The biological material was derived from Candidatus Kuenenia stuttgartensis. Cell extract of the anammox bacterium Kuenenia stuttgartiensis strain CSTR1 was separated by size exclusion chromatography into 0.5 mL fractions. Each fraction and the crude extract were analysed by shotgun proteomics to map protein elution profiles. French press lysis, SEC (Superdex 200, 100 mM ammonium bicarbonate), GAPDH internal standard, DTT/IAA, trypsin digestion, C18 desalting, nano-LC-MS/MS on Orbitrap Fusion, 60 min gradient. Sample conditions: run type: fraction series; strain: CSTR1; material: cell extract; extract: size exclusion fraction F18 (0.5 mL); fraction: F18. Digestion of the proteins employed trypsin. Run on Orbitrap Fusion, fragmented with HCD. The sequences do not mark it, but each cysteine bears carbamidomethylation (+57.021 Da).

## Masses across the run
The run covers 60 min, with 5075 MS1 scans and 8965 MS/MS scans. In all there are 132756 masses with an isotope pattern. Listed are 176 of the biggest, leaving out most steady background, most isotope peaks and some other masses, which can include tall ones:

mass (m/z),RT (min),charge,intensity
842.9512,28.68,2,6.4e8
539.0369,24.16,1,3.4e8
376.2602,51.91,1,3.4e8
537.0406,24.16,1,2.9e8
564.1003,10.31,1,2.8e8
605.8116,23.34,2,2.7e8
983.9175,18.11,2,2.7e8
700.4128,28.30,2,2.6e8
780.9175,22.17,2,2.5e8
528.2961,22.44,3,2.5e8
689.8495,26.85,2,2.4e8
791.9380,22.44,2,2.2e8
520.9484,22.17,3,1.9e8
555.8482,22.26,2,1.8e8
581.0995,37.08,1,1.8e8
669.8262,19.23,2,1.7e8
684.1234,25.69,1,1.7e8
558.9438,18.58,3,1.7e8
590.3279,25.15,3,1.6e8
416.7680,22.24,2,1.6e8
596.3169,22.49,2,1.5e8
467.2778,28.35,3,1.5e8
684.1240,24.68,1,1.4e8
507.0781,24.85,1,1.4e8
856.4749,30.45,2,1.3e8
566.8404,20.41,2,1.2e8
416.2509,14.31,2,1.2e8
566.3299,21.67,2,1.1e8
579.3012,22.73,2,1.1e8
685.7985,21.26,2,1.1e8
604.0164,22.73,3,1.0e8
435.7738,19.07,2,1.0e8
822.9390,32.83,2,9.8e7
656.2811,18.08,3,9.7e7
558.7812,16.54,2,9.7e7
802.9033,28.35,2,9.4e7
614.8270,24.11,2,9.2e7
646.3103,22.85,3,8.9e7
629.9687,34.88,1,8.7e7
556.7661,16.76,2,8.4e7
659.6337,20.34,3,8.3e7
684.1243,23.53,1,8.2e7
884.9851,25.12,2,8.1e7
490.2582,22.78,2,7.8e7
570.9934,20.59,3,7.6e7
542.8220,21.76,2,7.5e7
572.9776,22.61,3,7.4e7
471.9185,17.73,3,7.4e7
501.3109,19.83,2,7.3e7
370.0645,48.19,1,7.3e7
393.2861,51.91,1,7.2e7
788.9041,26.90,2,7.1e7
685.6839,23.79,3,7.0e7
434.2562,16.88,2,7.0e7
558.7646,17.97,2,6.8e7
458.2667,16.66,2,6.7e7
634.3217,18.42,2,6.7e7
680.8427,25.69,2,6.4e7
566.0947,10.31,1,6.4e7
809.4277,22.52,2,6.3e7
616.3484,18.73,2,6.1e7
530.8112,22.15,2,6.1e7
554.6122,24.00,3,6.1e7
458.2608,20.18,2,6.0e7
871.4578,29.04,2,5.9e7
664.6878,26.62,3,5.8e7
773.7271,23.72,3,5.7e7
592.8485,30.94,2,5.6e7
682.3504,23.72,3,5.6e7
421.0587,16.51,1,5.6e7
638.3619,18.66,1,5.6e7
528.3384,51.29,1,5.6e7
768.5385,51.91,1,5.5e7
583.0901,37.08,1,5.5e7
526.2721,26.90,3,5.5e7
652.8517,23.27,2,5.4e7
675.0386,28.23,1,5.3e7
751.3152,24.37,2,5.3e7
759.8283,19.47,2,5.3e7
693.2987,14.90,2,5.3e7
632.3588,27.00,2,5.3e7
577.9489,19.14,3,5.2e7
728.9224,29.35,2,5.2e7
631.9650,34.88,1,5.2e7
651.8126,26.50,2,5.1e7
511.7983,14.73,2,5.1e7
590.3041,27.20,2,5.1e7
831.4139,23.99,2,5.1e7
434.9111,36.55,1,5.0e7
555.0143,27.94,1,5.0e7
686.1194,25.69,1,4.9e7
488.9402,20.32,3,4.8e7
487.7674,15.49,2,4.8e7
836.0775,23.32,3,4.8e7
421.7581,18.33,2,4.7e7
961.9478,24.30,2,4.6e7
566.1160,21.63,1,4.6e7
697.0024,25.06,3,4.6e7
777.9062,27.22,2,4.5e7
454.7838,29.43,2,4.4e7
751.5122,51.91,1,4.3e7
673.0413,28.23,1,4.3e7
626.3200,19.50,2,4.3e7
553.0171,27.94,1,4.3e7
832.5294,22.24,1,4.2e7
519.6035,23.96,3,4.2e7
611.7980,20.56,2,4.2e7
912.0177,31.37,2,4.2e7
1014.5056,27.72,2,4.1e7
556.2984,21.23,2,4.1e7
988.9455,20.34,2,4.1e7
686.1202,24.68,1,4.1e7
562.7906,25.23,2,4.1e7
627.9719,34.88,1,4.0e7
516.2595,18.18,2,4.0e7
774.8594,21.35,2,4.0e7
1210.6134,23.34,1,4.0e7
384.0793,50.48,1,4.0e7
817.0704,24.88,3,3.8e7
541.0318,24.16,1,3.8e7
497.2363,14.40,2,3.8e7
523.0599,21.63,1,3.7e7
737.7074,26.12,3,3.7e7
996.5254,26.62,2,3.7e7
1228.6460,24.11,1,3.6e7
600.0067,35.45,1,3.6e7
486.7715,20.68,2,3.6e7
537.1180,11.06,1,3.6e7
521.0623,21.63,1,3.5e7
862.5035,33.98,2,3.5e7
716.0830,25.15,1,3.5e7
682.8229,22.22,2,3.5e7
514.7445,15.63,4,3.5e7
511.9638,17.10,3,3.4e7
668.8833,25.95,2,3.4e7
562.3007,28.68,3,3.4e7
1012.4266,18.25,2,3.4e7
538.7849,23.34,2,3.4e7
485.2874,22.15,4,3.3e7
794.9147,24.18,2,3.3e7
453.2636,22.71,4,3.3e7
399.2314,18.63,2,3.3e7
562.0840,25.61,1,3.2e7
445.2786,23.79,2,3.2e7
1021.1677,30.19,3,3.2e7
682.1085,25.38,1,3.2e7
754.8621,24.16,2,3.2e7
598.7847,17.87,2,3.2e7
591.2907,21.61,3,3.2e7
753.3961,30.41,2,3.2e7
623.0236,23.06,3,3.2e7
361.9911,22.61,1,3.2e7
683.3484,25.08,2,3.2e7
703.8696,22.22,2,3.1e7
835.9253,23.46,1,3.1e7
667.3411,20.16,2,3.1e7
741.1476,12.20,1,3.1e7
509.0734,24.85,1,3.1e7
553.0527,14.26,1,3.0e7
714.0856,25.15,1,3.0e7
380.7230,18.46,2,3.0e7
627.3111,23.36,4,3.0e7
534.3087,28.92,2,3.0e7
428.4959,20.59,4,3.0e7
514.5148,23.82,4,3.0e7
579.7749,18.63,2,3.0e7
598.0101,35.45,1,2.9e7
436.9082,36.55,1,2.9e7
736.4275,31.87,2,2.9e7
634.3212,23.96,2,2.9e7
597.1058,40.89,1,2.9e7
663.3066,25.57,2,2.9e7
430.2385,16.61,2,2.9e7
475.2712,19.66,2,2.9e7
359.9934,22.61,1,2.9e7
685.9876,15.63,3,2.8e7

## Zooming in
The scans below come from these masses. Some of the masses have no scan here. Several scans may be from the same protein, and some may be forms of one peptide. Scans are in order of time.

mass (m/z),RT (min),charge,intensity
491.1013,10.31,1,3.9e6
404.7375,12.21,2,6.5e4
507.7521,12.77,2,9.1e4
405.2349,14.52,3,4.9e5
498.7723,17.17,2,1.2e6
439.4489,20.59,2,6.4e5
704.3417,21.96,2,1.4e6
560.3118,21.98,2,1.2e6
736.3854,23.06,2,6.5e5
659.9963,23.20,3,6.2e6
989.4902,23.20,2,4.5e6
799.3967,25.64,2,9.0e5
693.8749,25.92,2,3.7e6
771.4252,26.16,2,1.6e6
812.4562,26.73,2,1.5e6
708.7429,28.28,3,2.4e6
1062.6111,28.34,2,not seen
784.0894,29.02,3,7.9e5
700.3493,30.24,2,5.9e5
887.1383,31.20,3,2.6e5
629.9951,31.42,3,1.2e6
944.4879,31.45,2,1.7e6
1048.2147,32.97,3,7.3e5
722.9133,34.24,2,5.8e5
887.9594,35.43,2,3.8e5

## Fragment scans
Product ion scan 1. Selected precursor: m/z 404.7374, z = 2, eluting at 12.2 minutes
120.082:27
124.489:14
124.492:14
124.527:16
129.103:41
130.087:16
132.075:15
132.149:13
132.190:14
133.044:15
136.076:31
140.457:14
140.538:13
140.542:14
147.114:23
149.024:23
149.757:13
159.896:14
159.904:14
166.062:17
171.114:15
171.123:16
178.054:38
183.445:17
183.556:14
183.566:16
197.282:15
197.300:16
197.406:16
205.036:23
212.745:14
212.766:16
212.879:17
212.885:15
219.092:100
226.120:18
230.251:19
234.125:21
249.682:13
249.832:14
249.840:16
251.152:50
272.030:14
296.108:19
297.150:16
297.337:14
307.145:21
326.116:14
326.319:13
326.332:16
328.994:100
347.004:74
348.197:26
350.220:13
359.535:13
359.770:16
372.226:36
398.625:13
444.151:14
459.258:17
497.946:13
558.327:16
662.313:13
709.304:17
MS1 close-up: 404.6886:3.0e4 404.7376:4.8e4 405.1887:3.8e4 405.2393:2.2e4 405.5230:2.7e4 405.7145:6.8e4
Fragment matches:
ion	m/z
y1-H2O	129.103
y1-NH3	130.087
y1	147.114
b2	251.152
y6²⁺	348.197
b3	350.220
y3	372.226
y4	459.258
y5	558.327
Top hit: LHVSPQK, 90%

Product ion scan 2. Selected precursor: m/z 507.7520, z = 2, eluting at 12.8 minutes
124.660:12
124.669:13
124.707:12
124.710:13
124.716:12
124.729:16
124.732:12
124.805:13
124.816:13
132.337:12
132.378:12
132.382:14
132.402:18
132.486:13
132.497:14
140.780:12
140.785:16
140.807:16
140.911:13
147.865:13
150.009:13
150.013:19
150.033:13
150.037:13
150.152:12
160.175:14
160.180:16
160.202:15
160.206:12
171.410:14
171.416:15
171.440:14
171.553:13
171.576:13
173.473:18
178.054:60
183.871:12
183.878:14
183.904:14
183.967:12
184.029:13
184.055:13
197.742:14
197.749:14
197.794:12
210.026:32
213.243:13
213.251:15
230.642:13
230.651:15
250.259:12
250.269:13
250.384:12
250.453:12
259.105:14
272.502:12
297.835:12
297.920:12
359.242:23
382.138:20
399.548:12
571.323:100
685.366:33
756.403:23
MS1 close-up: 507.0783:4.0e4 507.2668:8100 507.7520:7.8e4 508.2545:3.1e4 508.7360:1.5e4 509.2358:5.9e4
Fragment matches:
ion	m/z
b3	259.105
y3	359.242
y5	571.323
y6	685.366
y7	756.403
Top hit: SGNANPDLAR, 70%; or anything else, 30%

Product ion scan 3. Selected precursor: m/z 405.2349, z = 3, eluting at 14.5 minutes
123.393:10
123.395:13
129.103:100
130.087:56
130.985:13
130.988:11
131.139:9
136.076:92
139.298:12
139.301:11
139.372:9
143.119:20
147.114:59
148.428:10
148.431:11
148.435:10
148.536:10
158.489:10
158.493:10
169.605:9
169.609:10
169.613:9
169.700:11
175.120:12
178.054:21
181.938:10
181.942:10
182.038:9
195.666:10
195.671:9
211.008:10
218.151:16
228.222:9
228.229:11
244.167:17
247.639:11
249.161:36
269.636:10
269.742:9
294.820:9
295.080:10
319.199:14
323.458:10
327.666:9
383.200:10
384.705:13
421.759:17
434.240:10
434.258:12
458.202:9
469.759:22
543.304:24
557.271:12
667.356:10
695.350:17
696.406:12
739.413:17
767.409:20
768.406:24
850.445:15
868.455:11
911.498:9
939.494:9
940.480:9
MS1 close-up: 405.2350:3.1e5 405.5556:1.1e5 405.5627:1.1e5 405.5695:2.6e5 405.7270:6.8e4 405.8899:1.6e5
Fragment matches:
ion	m/z
y1-H2O	129.103
y1-NH3	130.087
y1	147.114
y2	218.151
y3	319.199
b7-NH3²⁺	383.200
y10²⁺	543.304
b6-H2O	667.356
Top hit: KDEGRVPITAK, 90%

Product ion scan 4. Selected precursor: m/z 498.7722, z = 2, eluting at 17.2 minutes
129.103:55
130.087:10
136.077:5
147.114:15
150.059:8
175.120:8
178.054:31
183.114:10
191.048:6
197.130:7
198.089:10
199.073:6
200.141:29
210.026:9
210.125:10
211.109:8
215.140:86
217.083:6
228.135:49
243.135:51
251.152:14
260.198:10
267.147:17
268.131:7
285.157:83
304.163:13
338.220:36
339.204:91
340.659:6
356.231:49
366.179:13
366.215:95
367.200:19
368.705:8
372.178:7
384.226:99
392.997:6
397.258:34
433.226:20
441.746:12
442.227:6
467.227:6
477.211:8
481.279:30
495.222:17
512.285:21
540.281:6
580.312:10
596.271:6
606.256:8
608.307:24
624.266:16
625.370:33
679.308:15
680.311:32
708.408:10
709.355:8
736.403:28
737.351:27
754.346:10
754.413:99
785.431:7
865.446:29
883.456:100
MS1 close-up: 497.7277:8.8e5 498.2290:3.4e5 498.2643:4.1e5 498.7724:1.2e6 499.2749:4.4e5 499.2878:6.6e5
Fragment matches:
ion	m/z
y1-H2O	129.103
y1-NH3	130.087
y1	147.114
a2	215.140
b2	243.135
y2	260.198
LDH internal	366.179
y6-H2O²⁺	368.705
b3	372.178
y3	397.258
y7-H2O²⁺	433.226
y7²⁺	442.227
ELDH internal	495.222
y4	512.285
y5	625.370
a6	709.355
y6-H2O	736.403
b6	737.351
y6	754.413
y7-H2O	865.446
y7	883.456
Top hit: IEELDHLK, 99%

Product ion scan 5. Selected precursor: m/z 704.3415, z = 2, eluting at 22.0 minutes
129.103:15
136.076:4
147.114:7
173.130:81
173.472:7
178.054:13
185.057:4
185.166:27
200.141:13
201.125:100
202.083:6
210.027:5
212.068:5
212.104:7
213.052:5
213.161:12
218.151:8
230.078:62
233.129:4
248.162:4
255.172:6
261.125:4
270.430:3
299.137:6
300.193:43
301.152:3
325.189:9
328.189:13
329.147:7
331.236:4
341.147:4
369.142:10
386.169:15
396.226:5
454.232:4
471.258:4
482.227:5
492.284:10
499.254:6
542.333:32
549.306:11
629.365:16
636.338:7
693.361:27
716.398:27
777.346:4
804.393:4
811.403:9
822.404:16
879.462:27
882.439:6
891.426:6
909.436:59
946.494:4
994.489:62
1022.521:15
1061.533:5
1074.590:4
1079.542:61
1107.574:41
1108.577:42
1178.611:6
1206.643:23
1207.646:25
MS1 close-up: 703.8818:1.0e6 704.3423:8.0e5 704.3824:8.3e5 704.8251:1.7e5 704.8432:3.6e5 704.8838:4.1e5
Fragment matches:
ion	m/z
y1-H2O	129.103
y1	147.114
a2	202.083
b2-H2O	212.068
b2-NH3	213.052
b2	230.078
y2	248.162
GSGP internal	299.137
a3	301.152
b3	329.147
b4-NH3	369.142
b4	386.169
a5	471.258
b5-NH3	482.227
y4	492.284
b5	499.254
y5	549.306
y6	636.338
y7	693.361
y8-H2O	804.393
y8	822.404
y9-H2O	891.426
y9	909.436
y10	1022.521
y11-H2O	1061.533
y11	1079.542
y12	1178.611
Top hit: DNVGLSEGSGPFTK, 99%
Further peaks fit a co-eluting peptide: TVVIDYSSPNIAK [z=2] - b2 201.125, y2 218.151, b3 300.193, y3 331.236, y5 542.333, y6 629.365, y7 716.398, y8 879.462, y9 994.489, y10 1107.574, y11 1206.643

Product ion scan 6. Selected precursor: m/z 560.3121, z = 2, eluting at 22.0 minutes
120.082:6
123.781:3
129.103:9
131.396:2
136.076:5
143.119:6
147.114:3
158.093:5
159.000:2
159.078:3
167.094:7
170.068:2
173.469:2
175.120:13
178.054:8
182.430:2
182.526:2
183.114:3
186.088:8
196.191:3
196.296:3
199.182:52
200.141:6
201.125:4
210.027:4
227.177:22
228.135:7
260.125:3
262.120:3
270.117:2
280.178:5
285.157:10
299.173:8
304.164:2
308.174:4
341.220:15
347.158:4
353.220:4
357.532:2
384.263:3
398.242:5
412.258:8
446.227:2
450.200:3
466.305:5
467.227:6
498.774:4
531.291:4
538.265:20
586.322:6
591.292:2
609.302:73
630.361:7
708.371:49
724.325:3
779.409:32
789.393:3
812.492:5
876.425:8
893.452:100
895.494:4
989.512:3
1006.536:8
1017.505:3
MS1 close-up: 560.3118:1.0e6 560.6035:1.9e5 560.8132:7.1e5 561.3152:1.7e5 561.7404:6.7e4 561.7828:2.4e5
Fragment matches:
ion	m/z
Imm-Y	136.076
y1-NH3	158.093
y1	175.120
NA internal	186.088
a2	199.182
LN-CO internal	200.141
b2	227.177
LN internal	228.135
NAV internal	285.157
LNA internal	299.173
y2	304.164
b3	341.220
a4	384.263
LNAV internal	398.242
b4	412.258
y3-NH3	450.200
y3	467.227
y4	538.265
y5-H2O	591.292
y5	609.302
y6	708.371
y7	779.409
y8-NH3	876.425
y8	893.452
y9-NH3	989.512
y9	1006.536
Top hit: LLNAVAAYER, 99%

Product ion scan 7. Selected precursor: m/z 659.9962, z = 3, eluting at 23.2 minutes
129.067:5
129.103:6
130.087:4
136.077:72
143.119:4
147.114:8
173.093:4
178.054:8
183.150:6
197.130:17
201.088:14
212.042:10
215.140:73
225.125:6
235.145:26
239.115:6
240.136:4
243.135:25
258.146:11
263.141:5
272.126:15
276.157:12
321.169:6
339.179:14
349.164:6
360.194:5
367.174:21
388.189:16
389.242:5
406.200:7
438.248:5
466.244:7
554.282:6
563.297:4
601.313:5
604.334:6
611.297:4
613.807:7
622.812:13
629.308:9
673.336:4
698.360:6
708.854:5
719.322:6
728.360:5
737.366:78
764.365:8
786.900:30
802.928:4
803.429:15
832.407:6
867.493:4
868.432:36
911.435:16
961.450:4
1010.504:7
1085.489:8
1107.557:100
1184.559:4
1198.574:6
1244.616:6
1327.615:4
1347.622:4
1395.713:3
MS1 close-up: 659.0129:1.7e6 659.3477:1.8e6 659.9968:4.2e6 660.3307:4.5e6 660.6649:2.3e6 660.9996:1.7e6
Fragment matches:
ion	m/z
GA internal	129.067
y1-H2O	129.103
y1-NH3	130.087
Imm-Y	136.077
y1	147.114
AT internal	173.093
PV internal	197.130
a2	215.140
b2-H2O	225.125
YV-CO internal	235.145
TH internal	239.115
b2	243.135
y2-H2O	258.146
YV internal	263.141
y2	276.157
GATH internal	367.174
b3-H2O	388.189
y3	389.242
b3	406.200
y10²⁺	554.282
y6	604.334
y11-H2O²⁺	613.807
y11²⁺	622.812
y12²⁺	673.336
y13²⁺	708.854
y14-H2O²⁺	728.360
y14²⁺	737.366
y7	764.365
y15²⁺	786.900
y16²⁺	868.432
y8	911.435
y9	1010.504
y10	1107.557
y11	1244.616
Top hit: EIYVGATHPVFCGSAIEK, 99%

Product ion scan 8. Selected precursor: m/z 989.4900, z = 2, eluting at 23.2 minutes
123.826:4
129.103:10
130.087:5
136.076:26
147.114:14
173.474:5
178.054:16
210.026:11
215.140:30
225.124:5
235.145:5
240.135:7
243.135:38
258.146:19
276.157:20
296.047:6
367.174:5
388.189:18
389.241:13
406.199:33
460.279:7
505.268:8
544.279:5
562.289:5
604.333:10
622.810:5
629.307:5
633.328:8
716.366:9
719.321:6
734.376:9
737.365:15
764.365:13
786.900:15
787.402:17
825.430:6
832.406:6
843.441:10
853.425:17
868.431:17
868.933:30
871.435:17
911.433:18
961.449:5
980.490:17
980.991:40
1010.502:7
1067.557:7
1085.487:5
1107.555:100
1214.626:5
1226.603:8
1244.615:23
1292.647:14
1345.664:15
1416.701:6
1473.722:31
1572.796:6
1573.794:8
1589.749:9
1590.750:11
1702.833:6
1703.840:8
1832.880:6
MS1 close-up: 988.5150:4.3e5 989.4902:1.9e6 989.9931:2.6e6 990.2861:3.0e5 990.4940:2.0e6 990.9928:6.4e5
Same neutral mass as scan 7, in a different charge state and at about the same time. Shared peaks include that scan's y8, y9, y10, y11, y11²⁺, y14²⁺, y15²⁺ and y16²⁺.
Fragment matches:
ion	m/z
y1-H2O	129.103
y1-NH3	130.087
Imm-Y	136.076
y1	147.114
a2	215.140
b2-H2O	225.124
b2	243.135
y2-H2O	258.146
y2	276.157
GATH internal	367.174
b3-H2O	388.189
y3	389.241
b3	406.199
y4	460.279
b4	505.268
b5-H2O	544.279
b5	562.289
y6	604.333
y11²⁺	622.810
b6	633.328
b7-H2O	716.366
b7	734.376
y14²⁺	737.365
y7	764.365
y15²⁺	786.900
y15²⁺ M+1	787.402
a8	843.441
b8-H2O	853.425
y16²⁺	868.431
y16²⁺ M+1	868.933
b8	871.435
y8	911.433
prec-H2O²⁺	980.490
y9	1010.502
b10	1067.557
y10	1107.555
b11	1214.626
y11-H2O	1226.603
y11	1244.615
y12	1345.664
y13	1416.701
y14	1473.722
y15	1572.796
y15 M+1	1573.794
b15	1589.749
b15 M+1	1590.750
b16	1702.833
b16 M+1	1703.840
Top hit: EIYVGATHPVFCGSAIEK, 99%

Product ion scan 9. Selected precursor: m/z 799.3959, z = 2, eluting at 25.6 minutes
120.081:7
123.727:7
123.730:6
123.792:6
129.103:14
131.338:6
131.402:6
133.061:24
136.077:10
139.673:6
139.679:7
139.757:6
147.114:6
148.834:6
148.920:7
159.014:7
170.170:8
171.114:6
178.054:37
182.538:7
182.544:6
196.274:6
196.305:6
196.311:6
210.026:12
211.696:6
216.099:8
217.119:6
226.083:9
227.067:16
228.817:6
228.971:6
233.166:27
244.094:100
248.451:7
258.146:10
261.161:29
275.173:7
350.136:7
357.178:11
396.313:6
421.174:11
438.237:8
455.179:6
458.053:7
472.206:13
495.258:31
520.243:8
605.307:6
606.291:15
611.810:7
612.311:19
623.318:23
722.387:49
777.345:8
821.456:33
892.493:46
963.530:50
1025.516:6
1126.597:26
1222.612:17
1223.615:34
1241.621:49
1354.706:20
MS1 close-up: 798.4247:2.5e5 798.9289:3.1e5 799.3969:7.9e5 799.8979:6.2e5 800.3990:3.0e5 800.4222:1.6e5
Fragment matches:
ion	m/z
y1-H2O	129.103
Imm-Y	136.077
y1	147.114
AV internal	171.114
a2	216.099
b2-H2O	226.083
b2-NH3	227.067
b2	244.094
y2-NH3	258.146
y2	275.173
DYA internal	350.136
b3	357.178
DYAA internal	421.174
y3	438.237
b4-NH3	455.179
b4	472.206
y4	495.258
QIDY internal	520.243
y5-NH3	606.291
y11-H2O²⁺	612.311
y5	623.318
y6	722.387
b7	777.345
y7	821.456
y8	892.493
y9	963.530
y10	1126.597
y11-H2O	1223.615
y11	1241.621
y12	1354.706
Top hit: DQIDYAAVVQGYQK, 99%

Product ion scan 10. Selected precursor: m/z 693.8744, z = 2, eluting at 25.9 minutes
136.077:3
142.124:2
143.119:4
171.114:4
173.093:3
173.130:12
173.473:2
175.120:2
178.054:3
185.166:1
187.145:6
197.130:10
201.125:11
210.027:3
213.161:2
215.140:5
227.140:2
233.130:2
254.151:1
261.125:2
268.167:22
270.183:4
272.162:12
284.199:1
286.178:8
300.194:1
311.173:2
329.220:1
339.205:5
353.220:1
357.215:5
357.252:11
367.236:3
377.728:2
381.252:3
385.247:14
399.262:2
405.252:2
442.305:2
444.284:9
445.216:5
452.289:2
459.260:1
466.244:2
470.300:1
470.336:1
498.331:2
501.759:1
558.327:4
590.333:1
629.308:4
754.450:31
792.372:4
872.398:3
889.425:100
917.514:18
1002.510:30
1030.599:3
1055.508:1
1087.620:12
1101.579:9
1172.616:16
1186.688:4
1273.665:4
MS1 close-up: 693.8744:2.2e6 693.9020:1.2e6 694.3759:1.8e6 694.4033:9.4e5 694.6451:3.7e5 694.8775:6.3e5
Fragment matches:
ion	m/z
Imm-Y	136.077
AV-CO internal	143.119
AV internal	171.114
TA internal	173.093
y1	175.120
VL-CO internal	185.166
a2	187.145
b2-H2O	197.130
VL internal	213.161
b2	215.140
PY-CO internal	233.130
TAV-H2O internal	254.151
PY internal	261.125
b3-H2O	268.167
TAV internal	272.162
AVL internal	284.199
b3	286.178
a4	357.252
b4-H2O	367.236
AVLP internal	381.252
b4	385.247
y7²⁺	445.216
y4	466.244
a5	470.336
b5	498.331
y8²⁺	501.759
y5	629.308
y6	792.372
y7-NH3	872.398
y7	889.425
y8	1002.510
y9	1101.579
y10	1172.616
y11	1273.665
Top hit: ITAVLPYYGYAR, 99%
Further peaks fit a co-eluting peptide: SIVGLYPVNPSIK [z=2] - b2 201.125, b3 300.194, b4 357.215, y4 444.284, b5 470.300, y5 558.327, y7 754.450, y8 917.514, y9 1030.599, y10 1087.620, y11 1186.688

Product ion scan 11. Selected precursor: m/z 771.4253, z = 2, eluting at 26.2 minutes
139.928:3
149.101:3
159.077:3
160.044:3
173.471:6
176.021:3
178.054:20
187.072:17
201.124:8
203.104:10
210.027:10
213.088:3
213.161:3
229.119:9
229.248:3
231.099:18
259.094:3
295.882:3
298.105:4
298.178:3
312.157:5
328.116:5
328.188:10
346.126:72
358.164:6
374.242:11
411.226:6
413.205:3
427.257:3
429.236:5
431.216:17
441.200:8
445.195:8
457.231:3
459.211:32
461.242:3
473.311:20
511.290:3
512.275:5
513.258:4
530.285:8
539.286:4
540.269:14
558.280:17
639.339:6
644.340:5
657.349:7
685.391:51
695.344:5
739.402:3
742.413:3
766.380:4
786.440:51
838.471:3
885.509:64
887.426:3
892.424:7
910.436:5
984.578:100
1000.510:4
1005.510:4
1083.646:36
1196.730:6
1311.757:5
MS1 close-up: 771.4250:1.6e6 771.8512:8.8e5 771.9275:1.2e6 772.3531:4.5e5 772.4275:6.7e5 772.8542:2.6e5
Fragment matches:
ion	m/z
VT internal	201.124
a2	203.104
b2-H2O	213.088
LV internal	213.161
DL internal	229.119
b2	231.099
VTP internal	298.178
PDV internal	312.157
b3-H2O	328.116
DLV internal	328.188
b3	346.126
EDL internal	358.164
y4	374.242
VTPD internal	413.205
DLVV internal	427.257
a4	431.216
b4-H2O	441.200
EDLV internal	457.231
b4	459.211
y5	473.311
a5	530.285
PDVGGI internal	539.286
b5-H2O	540.269
b5	558.280
b6-H2O	639.339
b6	657.349
y7	685.391
y8	786.440
y9	885.509
y10	984.578
y11	1083.646
y12	1196.730
y13	1311.757
Top hit: TEDLVVVTPDVGGIK, 99%

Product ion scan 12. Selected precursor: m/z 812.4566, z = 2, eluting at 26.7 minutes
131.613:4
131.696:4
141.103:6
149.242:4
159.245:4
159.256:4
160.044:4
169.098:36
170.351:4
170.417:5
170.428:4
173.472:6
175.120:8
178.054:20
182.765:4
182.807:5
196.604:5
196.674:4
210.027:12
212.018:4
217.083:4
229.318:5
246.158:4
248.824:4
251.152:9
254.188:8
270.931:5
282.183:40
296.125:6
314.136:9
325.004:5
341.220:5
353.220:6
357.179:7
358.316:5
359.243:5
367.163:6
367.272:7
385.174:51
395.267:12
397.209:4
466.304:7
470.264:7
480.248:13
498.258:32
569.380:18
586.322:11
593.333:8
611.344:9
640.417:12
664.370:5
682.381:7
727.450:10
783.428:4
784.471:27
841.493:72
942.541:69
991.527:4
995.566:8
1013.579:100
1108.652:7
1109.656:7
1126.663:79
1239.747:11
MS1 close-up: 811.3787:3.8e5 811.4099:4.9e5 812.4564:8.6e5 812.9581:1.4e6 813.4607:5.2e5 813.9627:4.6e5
Fragment matches:
ion	m/z
PA-CO internal	141.103
PA internal	169.098
y1	175.120
b2	217.083
y2	246.158
PAI internal	282.183
b3-H2O	296.125
b3	314.136
a4	357.179
y3	359.243
b4-H2O	367.163
b4	385.174
PAII internal	395.267
PAIIA internal	466.304
a5	470.264
b5-H2O	480.248
b5	498.258
y5	569.380
b6-H2O	593.333
b6	611.344
y6	640.417
b7-H2O	664.370
b7	682.381
y7	727.450
b8	783.428
y8	784.471
y9	841.493
y10	942.541
y11-H2O	995.566
y11	1013.579
y12-H2O	1108.652
y12-H2O M+1	1109.656
y12	1126.663
y13	1239.747
Top hit: DTPAIIATGGSAPILAR, 99%

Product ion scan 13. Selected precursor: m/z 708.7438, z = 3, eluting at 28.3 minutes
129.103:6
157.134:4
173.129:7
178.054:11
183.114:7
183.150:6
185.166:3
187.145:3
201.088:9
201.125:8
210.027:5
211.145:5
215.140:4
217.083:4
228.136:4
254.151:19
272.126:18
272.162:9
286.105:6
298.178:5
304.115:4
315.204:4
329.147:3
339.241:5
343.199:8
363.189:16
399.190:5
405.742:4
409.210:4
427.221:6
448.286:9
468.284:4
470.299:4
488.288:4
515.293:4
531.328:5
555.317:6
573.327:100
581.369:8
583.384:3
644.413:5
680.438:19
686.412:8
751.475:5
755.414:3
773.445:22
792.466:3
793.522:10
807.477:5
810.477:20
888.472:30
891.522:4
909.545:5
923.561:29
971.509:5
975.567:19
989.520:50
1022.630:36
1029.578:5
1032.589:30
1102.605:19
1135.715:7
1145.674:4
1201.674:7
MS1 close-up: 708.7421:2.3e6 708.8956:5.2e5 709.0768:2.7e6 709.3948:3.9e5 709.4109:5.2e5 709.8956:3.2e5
Fragment matches:
ion	m/z
y1-H2O	129.103
a2	173.129
b2-H2O	183.114
PI-CO internal	183.150
IT-CO internal	187.145
b2	201.125
PI internal	211.145
IT internal	215.140
TD internal	217.083
b3-H2O	254.151
b3	272.162
TDS-H2O internal	286.105
SIP internal	298.178
TDS internal	304.115
a4	315.204
PIK internal	339.241
b4	343.199
y3	363.189
b8²⁺	405.742
PLSE internal	427.221
PIKE internal	468.284
KEIV internal	470.299
y5-H2O	555.317
y5	573.327
PIKEI internal	581.369
PIKEIV internal	680.438
y6	686.412
y7	773.445
b8-H2O	792.466
b8	810.477
y8	888.472
y16²⁺	891.522
b9	923.561
y9-H2O	971.509
y9	989.520
b10	1022.630
y10	1102.605
b11	1135.715
y11	1201.674
Top hit: LSAAPIKEIVITDSIPLSEK, 99%

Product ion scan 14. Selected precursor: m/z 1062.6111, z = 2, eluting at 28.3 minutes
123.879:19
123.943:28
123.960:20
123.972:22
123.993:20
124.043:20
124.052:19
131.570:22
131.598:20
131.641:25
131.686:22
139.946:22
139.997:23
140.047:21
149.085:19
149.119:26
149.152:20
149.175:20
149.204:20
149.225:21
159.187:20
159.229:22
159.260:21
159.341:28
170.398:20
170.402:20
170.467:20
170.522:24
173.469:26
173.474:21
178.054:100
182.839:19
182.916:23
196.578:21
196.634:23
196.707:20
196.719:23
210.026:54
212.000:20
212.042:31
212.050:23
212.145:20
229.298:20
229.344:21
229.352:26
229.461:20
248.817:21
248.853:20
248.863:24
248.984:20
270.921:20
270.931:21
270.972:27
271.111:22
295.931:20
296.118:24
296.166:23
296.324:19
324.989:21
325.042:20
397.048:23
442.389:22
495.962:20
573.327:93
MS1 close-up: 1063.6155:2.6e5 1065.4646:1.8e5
Fragment matches:
ion	m/z
y5	573.327
Top hit: LSAAPIKEIVITDSIPLSEK, 60%; or anything else, 40%

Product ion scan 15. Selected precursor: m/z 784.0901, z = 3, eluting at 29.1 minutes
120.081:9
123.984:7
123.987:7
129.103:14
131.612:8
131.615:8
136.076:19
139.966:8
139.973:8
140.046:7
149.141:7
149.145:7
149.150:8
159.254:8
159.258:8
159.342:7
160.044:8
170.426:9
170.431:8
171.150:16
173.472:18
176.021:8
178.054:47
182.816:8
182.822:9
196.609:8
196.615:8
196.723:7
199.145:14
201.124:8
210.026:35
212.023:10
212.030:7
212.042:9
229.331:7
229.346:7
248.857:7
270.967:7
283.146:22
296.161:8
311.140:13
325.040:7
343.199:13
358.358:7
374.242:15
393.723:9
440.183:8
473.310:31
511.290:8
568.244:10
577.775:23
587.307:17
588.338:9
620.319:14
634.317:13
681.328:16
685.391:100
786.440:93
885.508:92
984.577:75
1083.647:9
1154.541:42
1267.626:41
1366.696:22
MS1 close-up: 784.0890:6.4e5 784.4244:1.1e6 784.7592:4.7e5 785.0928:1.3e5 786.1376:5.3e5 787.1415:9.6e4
Compared with scan 11, the neutral mass is about 808.41 Da heavier. Shared peaks include scan 11's y4, y5, y7, y8, y9, y10 and y11. Moved by the same mass: scan 11's b3 to 1154.541 (b9 here), b4 to 1267.626 (b10 here), b5 to 1366.696 (b11 here).
Fragment matches:
ion	m/z
Imm-F	120.081
y1-H2O	129.103
Imm-Y	136.076
VV-CO internal	171.150
VV internal	199.145
VT internal	201.124
a2	283.146
b2	311.140
y7²⁺	343.199
y4	374.242
y8²⁺	393.723
b3	440.183
y5	473.310
b4	568.244
b9²⁺	577.775
y6	588.338
b10²⁺	634.317
b5	681.328
y7	685.391
y8	786.440
y9	885.508
y10	984.577
y11	1083.647
b9	1154.541
b10	1267.626
b11	1366.696
Top hit: YFEQLKTEDLVVVTPDVGGIK, 99%

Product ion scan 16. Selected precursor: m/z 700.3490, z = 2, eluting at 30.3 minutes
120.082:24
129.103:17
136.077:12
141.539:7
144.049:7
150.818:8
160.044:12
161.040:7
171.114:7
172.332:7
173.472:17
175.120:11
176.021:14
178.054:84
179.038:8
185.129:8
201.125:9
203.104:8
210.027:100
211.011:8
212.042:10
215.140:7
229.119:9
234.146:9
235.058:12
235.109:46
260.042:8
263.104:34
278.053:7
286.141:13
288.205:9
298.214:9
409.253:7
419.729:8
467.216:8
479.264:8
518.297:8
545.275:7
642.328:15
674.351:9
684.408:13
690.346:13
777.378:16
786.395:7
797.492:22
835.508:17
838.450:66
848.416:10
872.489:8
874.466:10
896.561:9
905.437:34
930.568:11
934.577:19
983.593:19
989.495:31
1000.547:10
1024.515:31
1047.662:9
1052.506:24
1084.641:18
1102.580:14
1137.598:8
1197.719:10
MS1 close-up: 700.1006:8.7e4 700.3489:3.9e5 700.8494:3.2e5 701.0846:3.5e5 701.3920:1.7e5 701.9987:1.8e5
Fragment matches:
ion	m/z
Imm-F	120.082
y1-H2O	129.103
Imm-Y	136.077
a2	235.109
b2	263.104
y7²⁺	419.729
y4	479.264
PVYNA internal	545.275
y5	642.328
y7	838.450
y9	1024.515
y10	1137.598
Top hit: DFLGEPVYNAFK, 85%; or anything else, 15%

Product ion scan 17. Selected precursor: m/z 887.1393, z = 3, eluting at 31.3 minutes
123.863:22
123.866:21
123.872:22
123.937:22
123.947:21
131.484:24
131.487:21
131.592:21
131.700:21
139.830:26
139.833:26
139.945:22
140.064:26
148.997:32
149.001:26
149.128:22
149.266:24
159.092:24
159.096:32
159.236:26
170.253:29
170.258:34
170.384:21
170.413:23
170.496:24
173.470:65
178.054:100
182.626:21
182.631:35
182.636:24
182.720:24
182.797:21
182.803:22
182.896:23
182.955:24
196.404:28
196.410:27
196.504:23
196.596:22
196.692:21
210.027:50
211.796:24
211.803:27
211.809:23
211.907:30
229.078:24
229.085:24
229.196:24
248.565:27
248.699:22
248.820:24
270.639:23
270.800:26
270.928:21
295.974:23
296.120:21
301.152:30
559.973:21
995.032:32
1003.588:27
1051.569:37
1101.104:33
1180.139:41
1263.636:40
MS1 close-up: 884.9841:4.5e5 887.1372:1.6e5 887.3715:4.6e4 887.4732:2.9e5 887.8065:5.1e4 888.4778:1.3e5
Fragment matches:
ion	m/z
b3	301.152
y17²⁺	995.032
y18²⁺	1051.569
y19²⁺	1101.104
y21²⁺	1180.139
y10	1263.636
Top hit: NSVSAVIISSVNPKPEEVLFECIK, 60%; or anything else, 40%

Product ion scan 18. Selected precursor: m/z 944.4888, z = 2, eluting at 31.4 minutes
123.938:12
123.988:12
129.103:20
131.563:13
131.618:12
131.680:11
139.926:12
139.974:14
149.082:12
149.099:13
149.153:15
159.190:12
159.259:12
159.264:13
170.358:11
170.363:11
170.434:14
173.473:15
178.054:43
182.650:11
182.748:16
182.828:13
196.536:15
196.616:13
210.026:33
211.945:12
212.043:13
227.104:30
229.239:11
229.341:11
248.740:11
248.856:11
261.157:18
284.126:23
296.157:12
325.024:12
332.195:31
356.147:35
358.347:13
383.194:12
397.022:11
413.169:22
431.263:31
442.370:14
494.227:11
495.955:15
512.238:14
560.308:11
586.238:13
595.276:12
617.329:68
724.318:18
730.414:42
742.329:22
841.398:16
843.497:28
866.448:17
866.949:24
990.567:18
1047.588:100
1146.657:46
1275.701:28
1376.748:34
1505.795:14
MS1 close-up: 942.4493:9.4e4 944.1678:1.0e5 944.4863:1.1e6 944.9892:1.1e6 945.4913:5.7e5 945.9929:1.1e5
Fragment matches:
ion	m/z
a2	129.103
PE internal	227.104
y2	261.157
GPE internal	284.126
y3	332.195
PEE internal	356.147
b4	383.194
GPEE internal	413.169
y4	431.263
b5-H2O	494.227
b5	512.238
y5	560.308
PEETE internal	586.238
b6-H2O	595.276
y6	617.329
b7-H2O	724.318
y7	730.414
b7	742.329
b8	841.398
y8	843.497
y16²⁺	866.448
y16²⁺ M+1	866.949
y9	990.567
y10	1047.588
y11	1146.657
y12	1275.701
y13	1376.748
y14	1505.795
Top hit: VGPEETEVGFIIGEVANK, 99%

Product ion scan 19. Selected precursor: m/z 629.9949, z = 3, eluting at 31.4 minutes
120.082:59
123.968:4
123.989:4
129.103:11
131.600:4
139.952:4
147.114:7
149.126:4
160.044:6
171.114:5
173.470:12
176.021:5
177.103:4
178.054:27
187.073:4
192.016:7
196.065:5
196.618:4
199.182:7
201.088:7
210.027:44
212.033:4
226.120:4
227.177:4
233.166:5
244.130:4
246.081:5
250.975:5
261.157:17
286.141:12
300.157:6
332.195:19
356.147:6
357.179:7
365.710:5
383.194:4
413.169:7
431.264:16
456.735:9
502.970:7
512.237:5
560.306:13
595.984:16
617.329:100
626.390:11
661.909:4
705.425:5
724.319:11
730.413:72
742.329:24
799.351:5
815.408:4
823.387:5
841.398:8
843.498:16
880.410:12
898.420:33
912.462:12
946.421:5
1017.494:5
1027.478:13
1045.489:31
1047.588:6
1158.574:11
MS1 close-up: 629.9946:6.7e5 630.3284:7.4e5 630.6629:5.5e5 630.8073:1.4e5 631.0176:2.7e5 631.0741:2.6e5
The same neutral mass as scan 18, in a different charge state and at about the same time. The peaks in common include scan 18's y2, y3, y4, y5, y6, y7, y8 and y10.
Fragment matches:
ion	m/z
Imm-F	120.082
a2	129.103
y1	147.114
IG internal	171.114
GE internal	187.073
II-CO internal	199.182
II internal	227.177
y2-NH3	244.130
y2	261.157
EVG internal	286.141
IGE internal	300.157
y3	332.195
PEE internal	356.147
GEVA internal	357.179
y7²⁺	365.710
b4	383.194
GPEE internal	413.169
y4	431.264
b5	512.237
y5	560.306
y6	617.329
b7-H2O	724.319
y7	730.413
b7	742.329
b8-H2O	823.387
b8	841.398
y8	843.498
b9-H2O	880.410
b9	898.420
a10	1017.494
b10-H2O	1027.478
b10	1045.489
y10	1047.588
b11	1158.574
Top hit: VGPEETEVGFIIGEVANK, 99%

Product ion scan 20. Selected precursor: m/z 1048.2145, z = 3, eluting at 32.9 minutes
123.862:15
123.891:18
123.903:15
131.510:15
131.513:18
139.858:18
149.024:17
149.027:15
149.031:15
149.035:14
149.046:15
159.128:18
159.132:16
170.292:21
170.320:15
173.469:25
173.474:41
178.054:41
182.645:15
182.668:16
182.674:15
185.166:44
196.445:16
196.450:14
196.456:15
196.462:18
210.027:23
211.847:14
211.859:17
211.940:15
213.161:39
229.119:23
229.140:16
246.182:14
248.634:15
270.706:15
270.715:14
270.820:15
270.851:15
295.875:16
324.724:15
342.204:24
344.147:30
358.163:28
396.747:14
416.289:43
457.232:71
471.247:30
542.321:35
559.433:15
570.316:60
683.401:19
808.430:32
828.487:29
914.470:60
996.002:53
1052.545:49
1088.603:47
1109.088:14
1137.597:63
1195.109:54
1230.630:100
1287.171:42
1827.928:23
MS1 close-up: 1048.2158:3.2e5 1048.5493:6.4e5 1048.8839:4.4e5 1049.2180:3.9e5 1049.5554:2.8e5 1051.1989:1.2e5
Fragment matches:
ion	m/z
a2	185.166
b2	213.161
VE internal	229.119
y2	246.182
b3	342.204
VED internal	344.147
EDL internal	358.163
y4	416.289
b4	457.232
EDLI internal	471.247
a5	542.321
b5	570.316
b6	683.401
y15²⁺	808.430
y8	828.487
y17²⁺	914.470
y18²⁺	996.002
y19²⁺	1052.545
y10	1088.603
y20²⁺	1109.088
y21²⁺	1137.597
y22²⁺	1195.109
y23²⁺	1230.630
y24²⁺	1287.171
y17	1827.928
Top hit: IVEDLIADGLLYPDAANRDPYPLSDGIVK, 99%

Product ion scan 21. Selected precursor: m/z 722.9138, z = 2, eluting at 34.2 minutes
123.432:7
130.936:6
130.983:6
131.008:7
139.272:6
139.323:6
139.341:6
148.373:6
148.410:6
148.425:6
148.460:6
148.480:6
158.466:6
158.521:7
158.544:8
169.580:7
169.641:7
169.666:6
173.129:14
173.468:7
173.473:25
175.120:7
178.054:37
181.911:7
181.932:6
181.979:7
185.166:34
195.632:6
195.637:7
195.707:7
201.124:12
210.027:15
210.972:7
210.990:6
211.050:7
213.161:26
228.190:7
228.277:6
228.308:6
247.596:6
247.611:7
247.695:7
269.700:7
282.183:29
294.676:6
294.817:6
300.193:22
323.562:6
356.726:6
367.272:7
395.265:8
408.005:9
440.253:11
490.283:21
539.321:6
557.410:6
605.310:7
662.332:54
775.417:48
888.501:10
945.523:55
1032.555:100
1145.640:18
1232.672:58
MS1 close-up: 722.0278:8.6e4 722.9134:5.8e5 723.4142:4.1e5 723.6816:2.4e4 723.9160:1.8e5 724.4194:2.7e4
Fragment matches:
ion	m/z
LS-CO internal	173.129
y1	175.120
a2	185.166
LS internal	201.124
b2	213.161
b3-H2O	282.183
b3	300.193
b4-H2O	395.265
y4	490.283
b6-H2O	539.321
y5	605.310
y6	662.332
y7	775.417
y8	888.501
y9	945.523
y10	1032.555
y11	1145.640
y12	1232.672
Top hit: VLSISGLLGDAIMR, 99%

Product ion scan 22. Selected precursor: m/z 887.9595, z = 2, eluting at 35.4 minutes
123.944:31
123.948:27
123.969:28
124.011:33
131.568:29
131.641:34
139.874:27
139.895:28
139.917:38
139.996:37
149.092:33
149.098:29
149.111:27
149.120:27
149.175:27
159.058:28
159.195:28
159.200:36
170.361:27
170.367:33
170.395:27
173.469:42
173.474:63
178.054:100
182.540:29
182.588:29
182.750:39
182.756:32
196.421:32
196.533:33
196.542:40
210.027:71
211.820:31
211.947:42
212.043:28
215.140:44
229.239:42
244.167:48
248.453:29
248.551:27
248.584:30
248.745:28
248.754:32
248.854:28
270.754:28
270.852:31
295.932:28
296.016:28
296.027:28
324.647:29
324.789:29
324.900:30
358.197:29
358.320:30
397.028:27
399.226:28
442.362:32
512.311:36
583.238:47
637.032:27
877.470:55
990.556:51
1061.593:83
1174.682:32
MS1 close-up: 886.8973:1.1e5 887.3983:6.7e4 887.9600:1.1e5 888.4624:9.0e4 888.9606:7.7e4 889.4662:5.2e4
Fragment matches:
ion	m/z
a2	215.140
y2	244.167
b5-H2O	583.238
y7	877.470
y8	990.556
y9	1061.593
y10	1174.682
Top hit: EIDNELAIVEEYLPK, 90%

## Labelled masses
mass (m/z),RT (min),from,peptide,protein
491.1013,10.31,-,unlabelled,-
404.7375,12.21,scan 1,LHVSPQK,coaX
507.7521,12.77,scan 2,SGNANPDLAR (uncertain),"PrsA, if the peptide is right"
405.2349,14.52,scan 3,KDEGRVPITAK,PrsA
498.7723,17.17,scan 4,IEELDHLK,PrsA
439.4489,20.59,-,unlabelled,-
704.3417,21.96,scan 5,DNVGLSEGSGPFTK,Putative hydroxylamine oxidoreductase hao (A0A2C9CG41)
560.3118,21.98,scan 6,LLNAVAAYER,coaX
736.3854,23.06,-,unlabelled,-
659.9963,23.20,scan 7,EIYVGATHPVFCGSAIEK,PrsA
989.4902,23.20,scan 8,EIYVGATHPVFCGSAIEK,PrsA
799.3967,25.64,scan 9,DQIDYAAVVQGYQK,Uncharacterized protein (A0A2C9CJI3)
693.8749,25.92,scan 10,ITAVLPYYGYAR,PrsA
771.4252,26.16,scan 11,TEDLVVVTPDVGGIK,PrsA
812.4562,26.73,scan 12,DTPAIIATGGSAPILAR,coaX
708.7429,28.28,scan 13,LSAAPIKEIVITDSIPLSEK,PrsA
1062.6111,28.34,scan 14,LSAAPIKEIVITDSIPLSEK (uncertain),"PrsA, if the peptide is right"
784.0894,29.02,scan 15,YFEQLKTEDLVVVTPDVGGIK,PrsA
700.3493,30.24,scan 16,DFLGEPVYNAFK,Putative hydroxylamine oxidoreductase hao (A0A2C9CG41)
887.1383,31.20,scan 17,NSVSAVIISSVNPKPEEVLFECIK (uncertain),"coaX, if the peptide is right"
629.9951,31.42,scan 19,VGPEETEVGFIIGEVANK,PrsA
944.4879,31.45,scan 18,VGPEETEVGFIIGEVANK,PrsA
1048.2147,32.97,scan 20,IVEDLIADGLLYPDAANRDPYPLSDGIVK,Putative hydroxylamine oxidoreductase hao (A0A2C9CG41)
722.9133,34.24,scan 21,VLSISGLLGDAIMR,PrsA
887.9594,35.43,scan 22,EIDNELAIVEEYLPK,Uncharacterized protein (A0A2C9CJI3)

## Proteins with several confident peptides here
- Scans 1, 6 and 12: 3 peptides of Type III pantothenate kinase (coaX, Q1Q061, Kuenenia stuttgartiensis). These scans cover residues 77-83, 107-116 and 210-226 of its 254 residues. Scan 17 may belong here too.
- Scans 3, 4, 7, 8, 10, 11, 13, 15, 18, 19 and 21: 9 peptides of Ribose-phosphate pyrophosphokinase (PrsA, Q1Q7H2, Kuenenia stuttgartiensis). These scans cover residues 7-14, 94-105, 109-119, 163-183, 204-221, 250-287 and 297-310 of its 322 residues. Scans 2 and 14 may belong here too.
- Scans 5, 16 and 20: 3 peptides of Putative hydroxylamine oxidoreductase hao (hao_2, A0A2C9CG41, Kuenenia stuttgartiensis). These scans cover residues 58-71, 411-439 and 444-455 of its 545 residues.
- Scans 9 and 22: 2 peptides of Uncharacterized protein (KSMBR1_3345, A0A2C9CJI3, Kuenenia stuttgartiensis). These scans cover residues 44-57 and 77-91 of its 146 residues.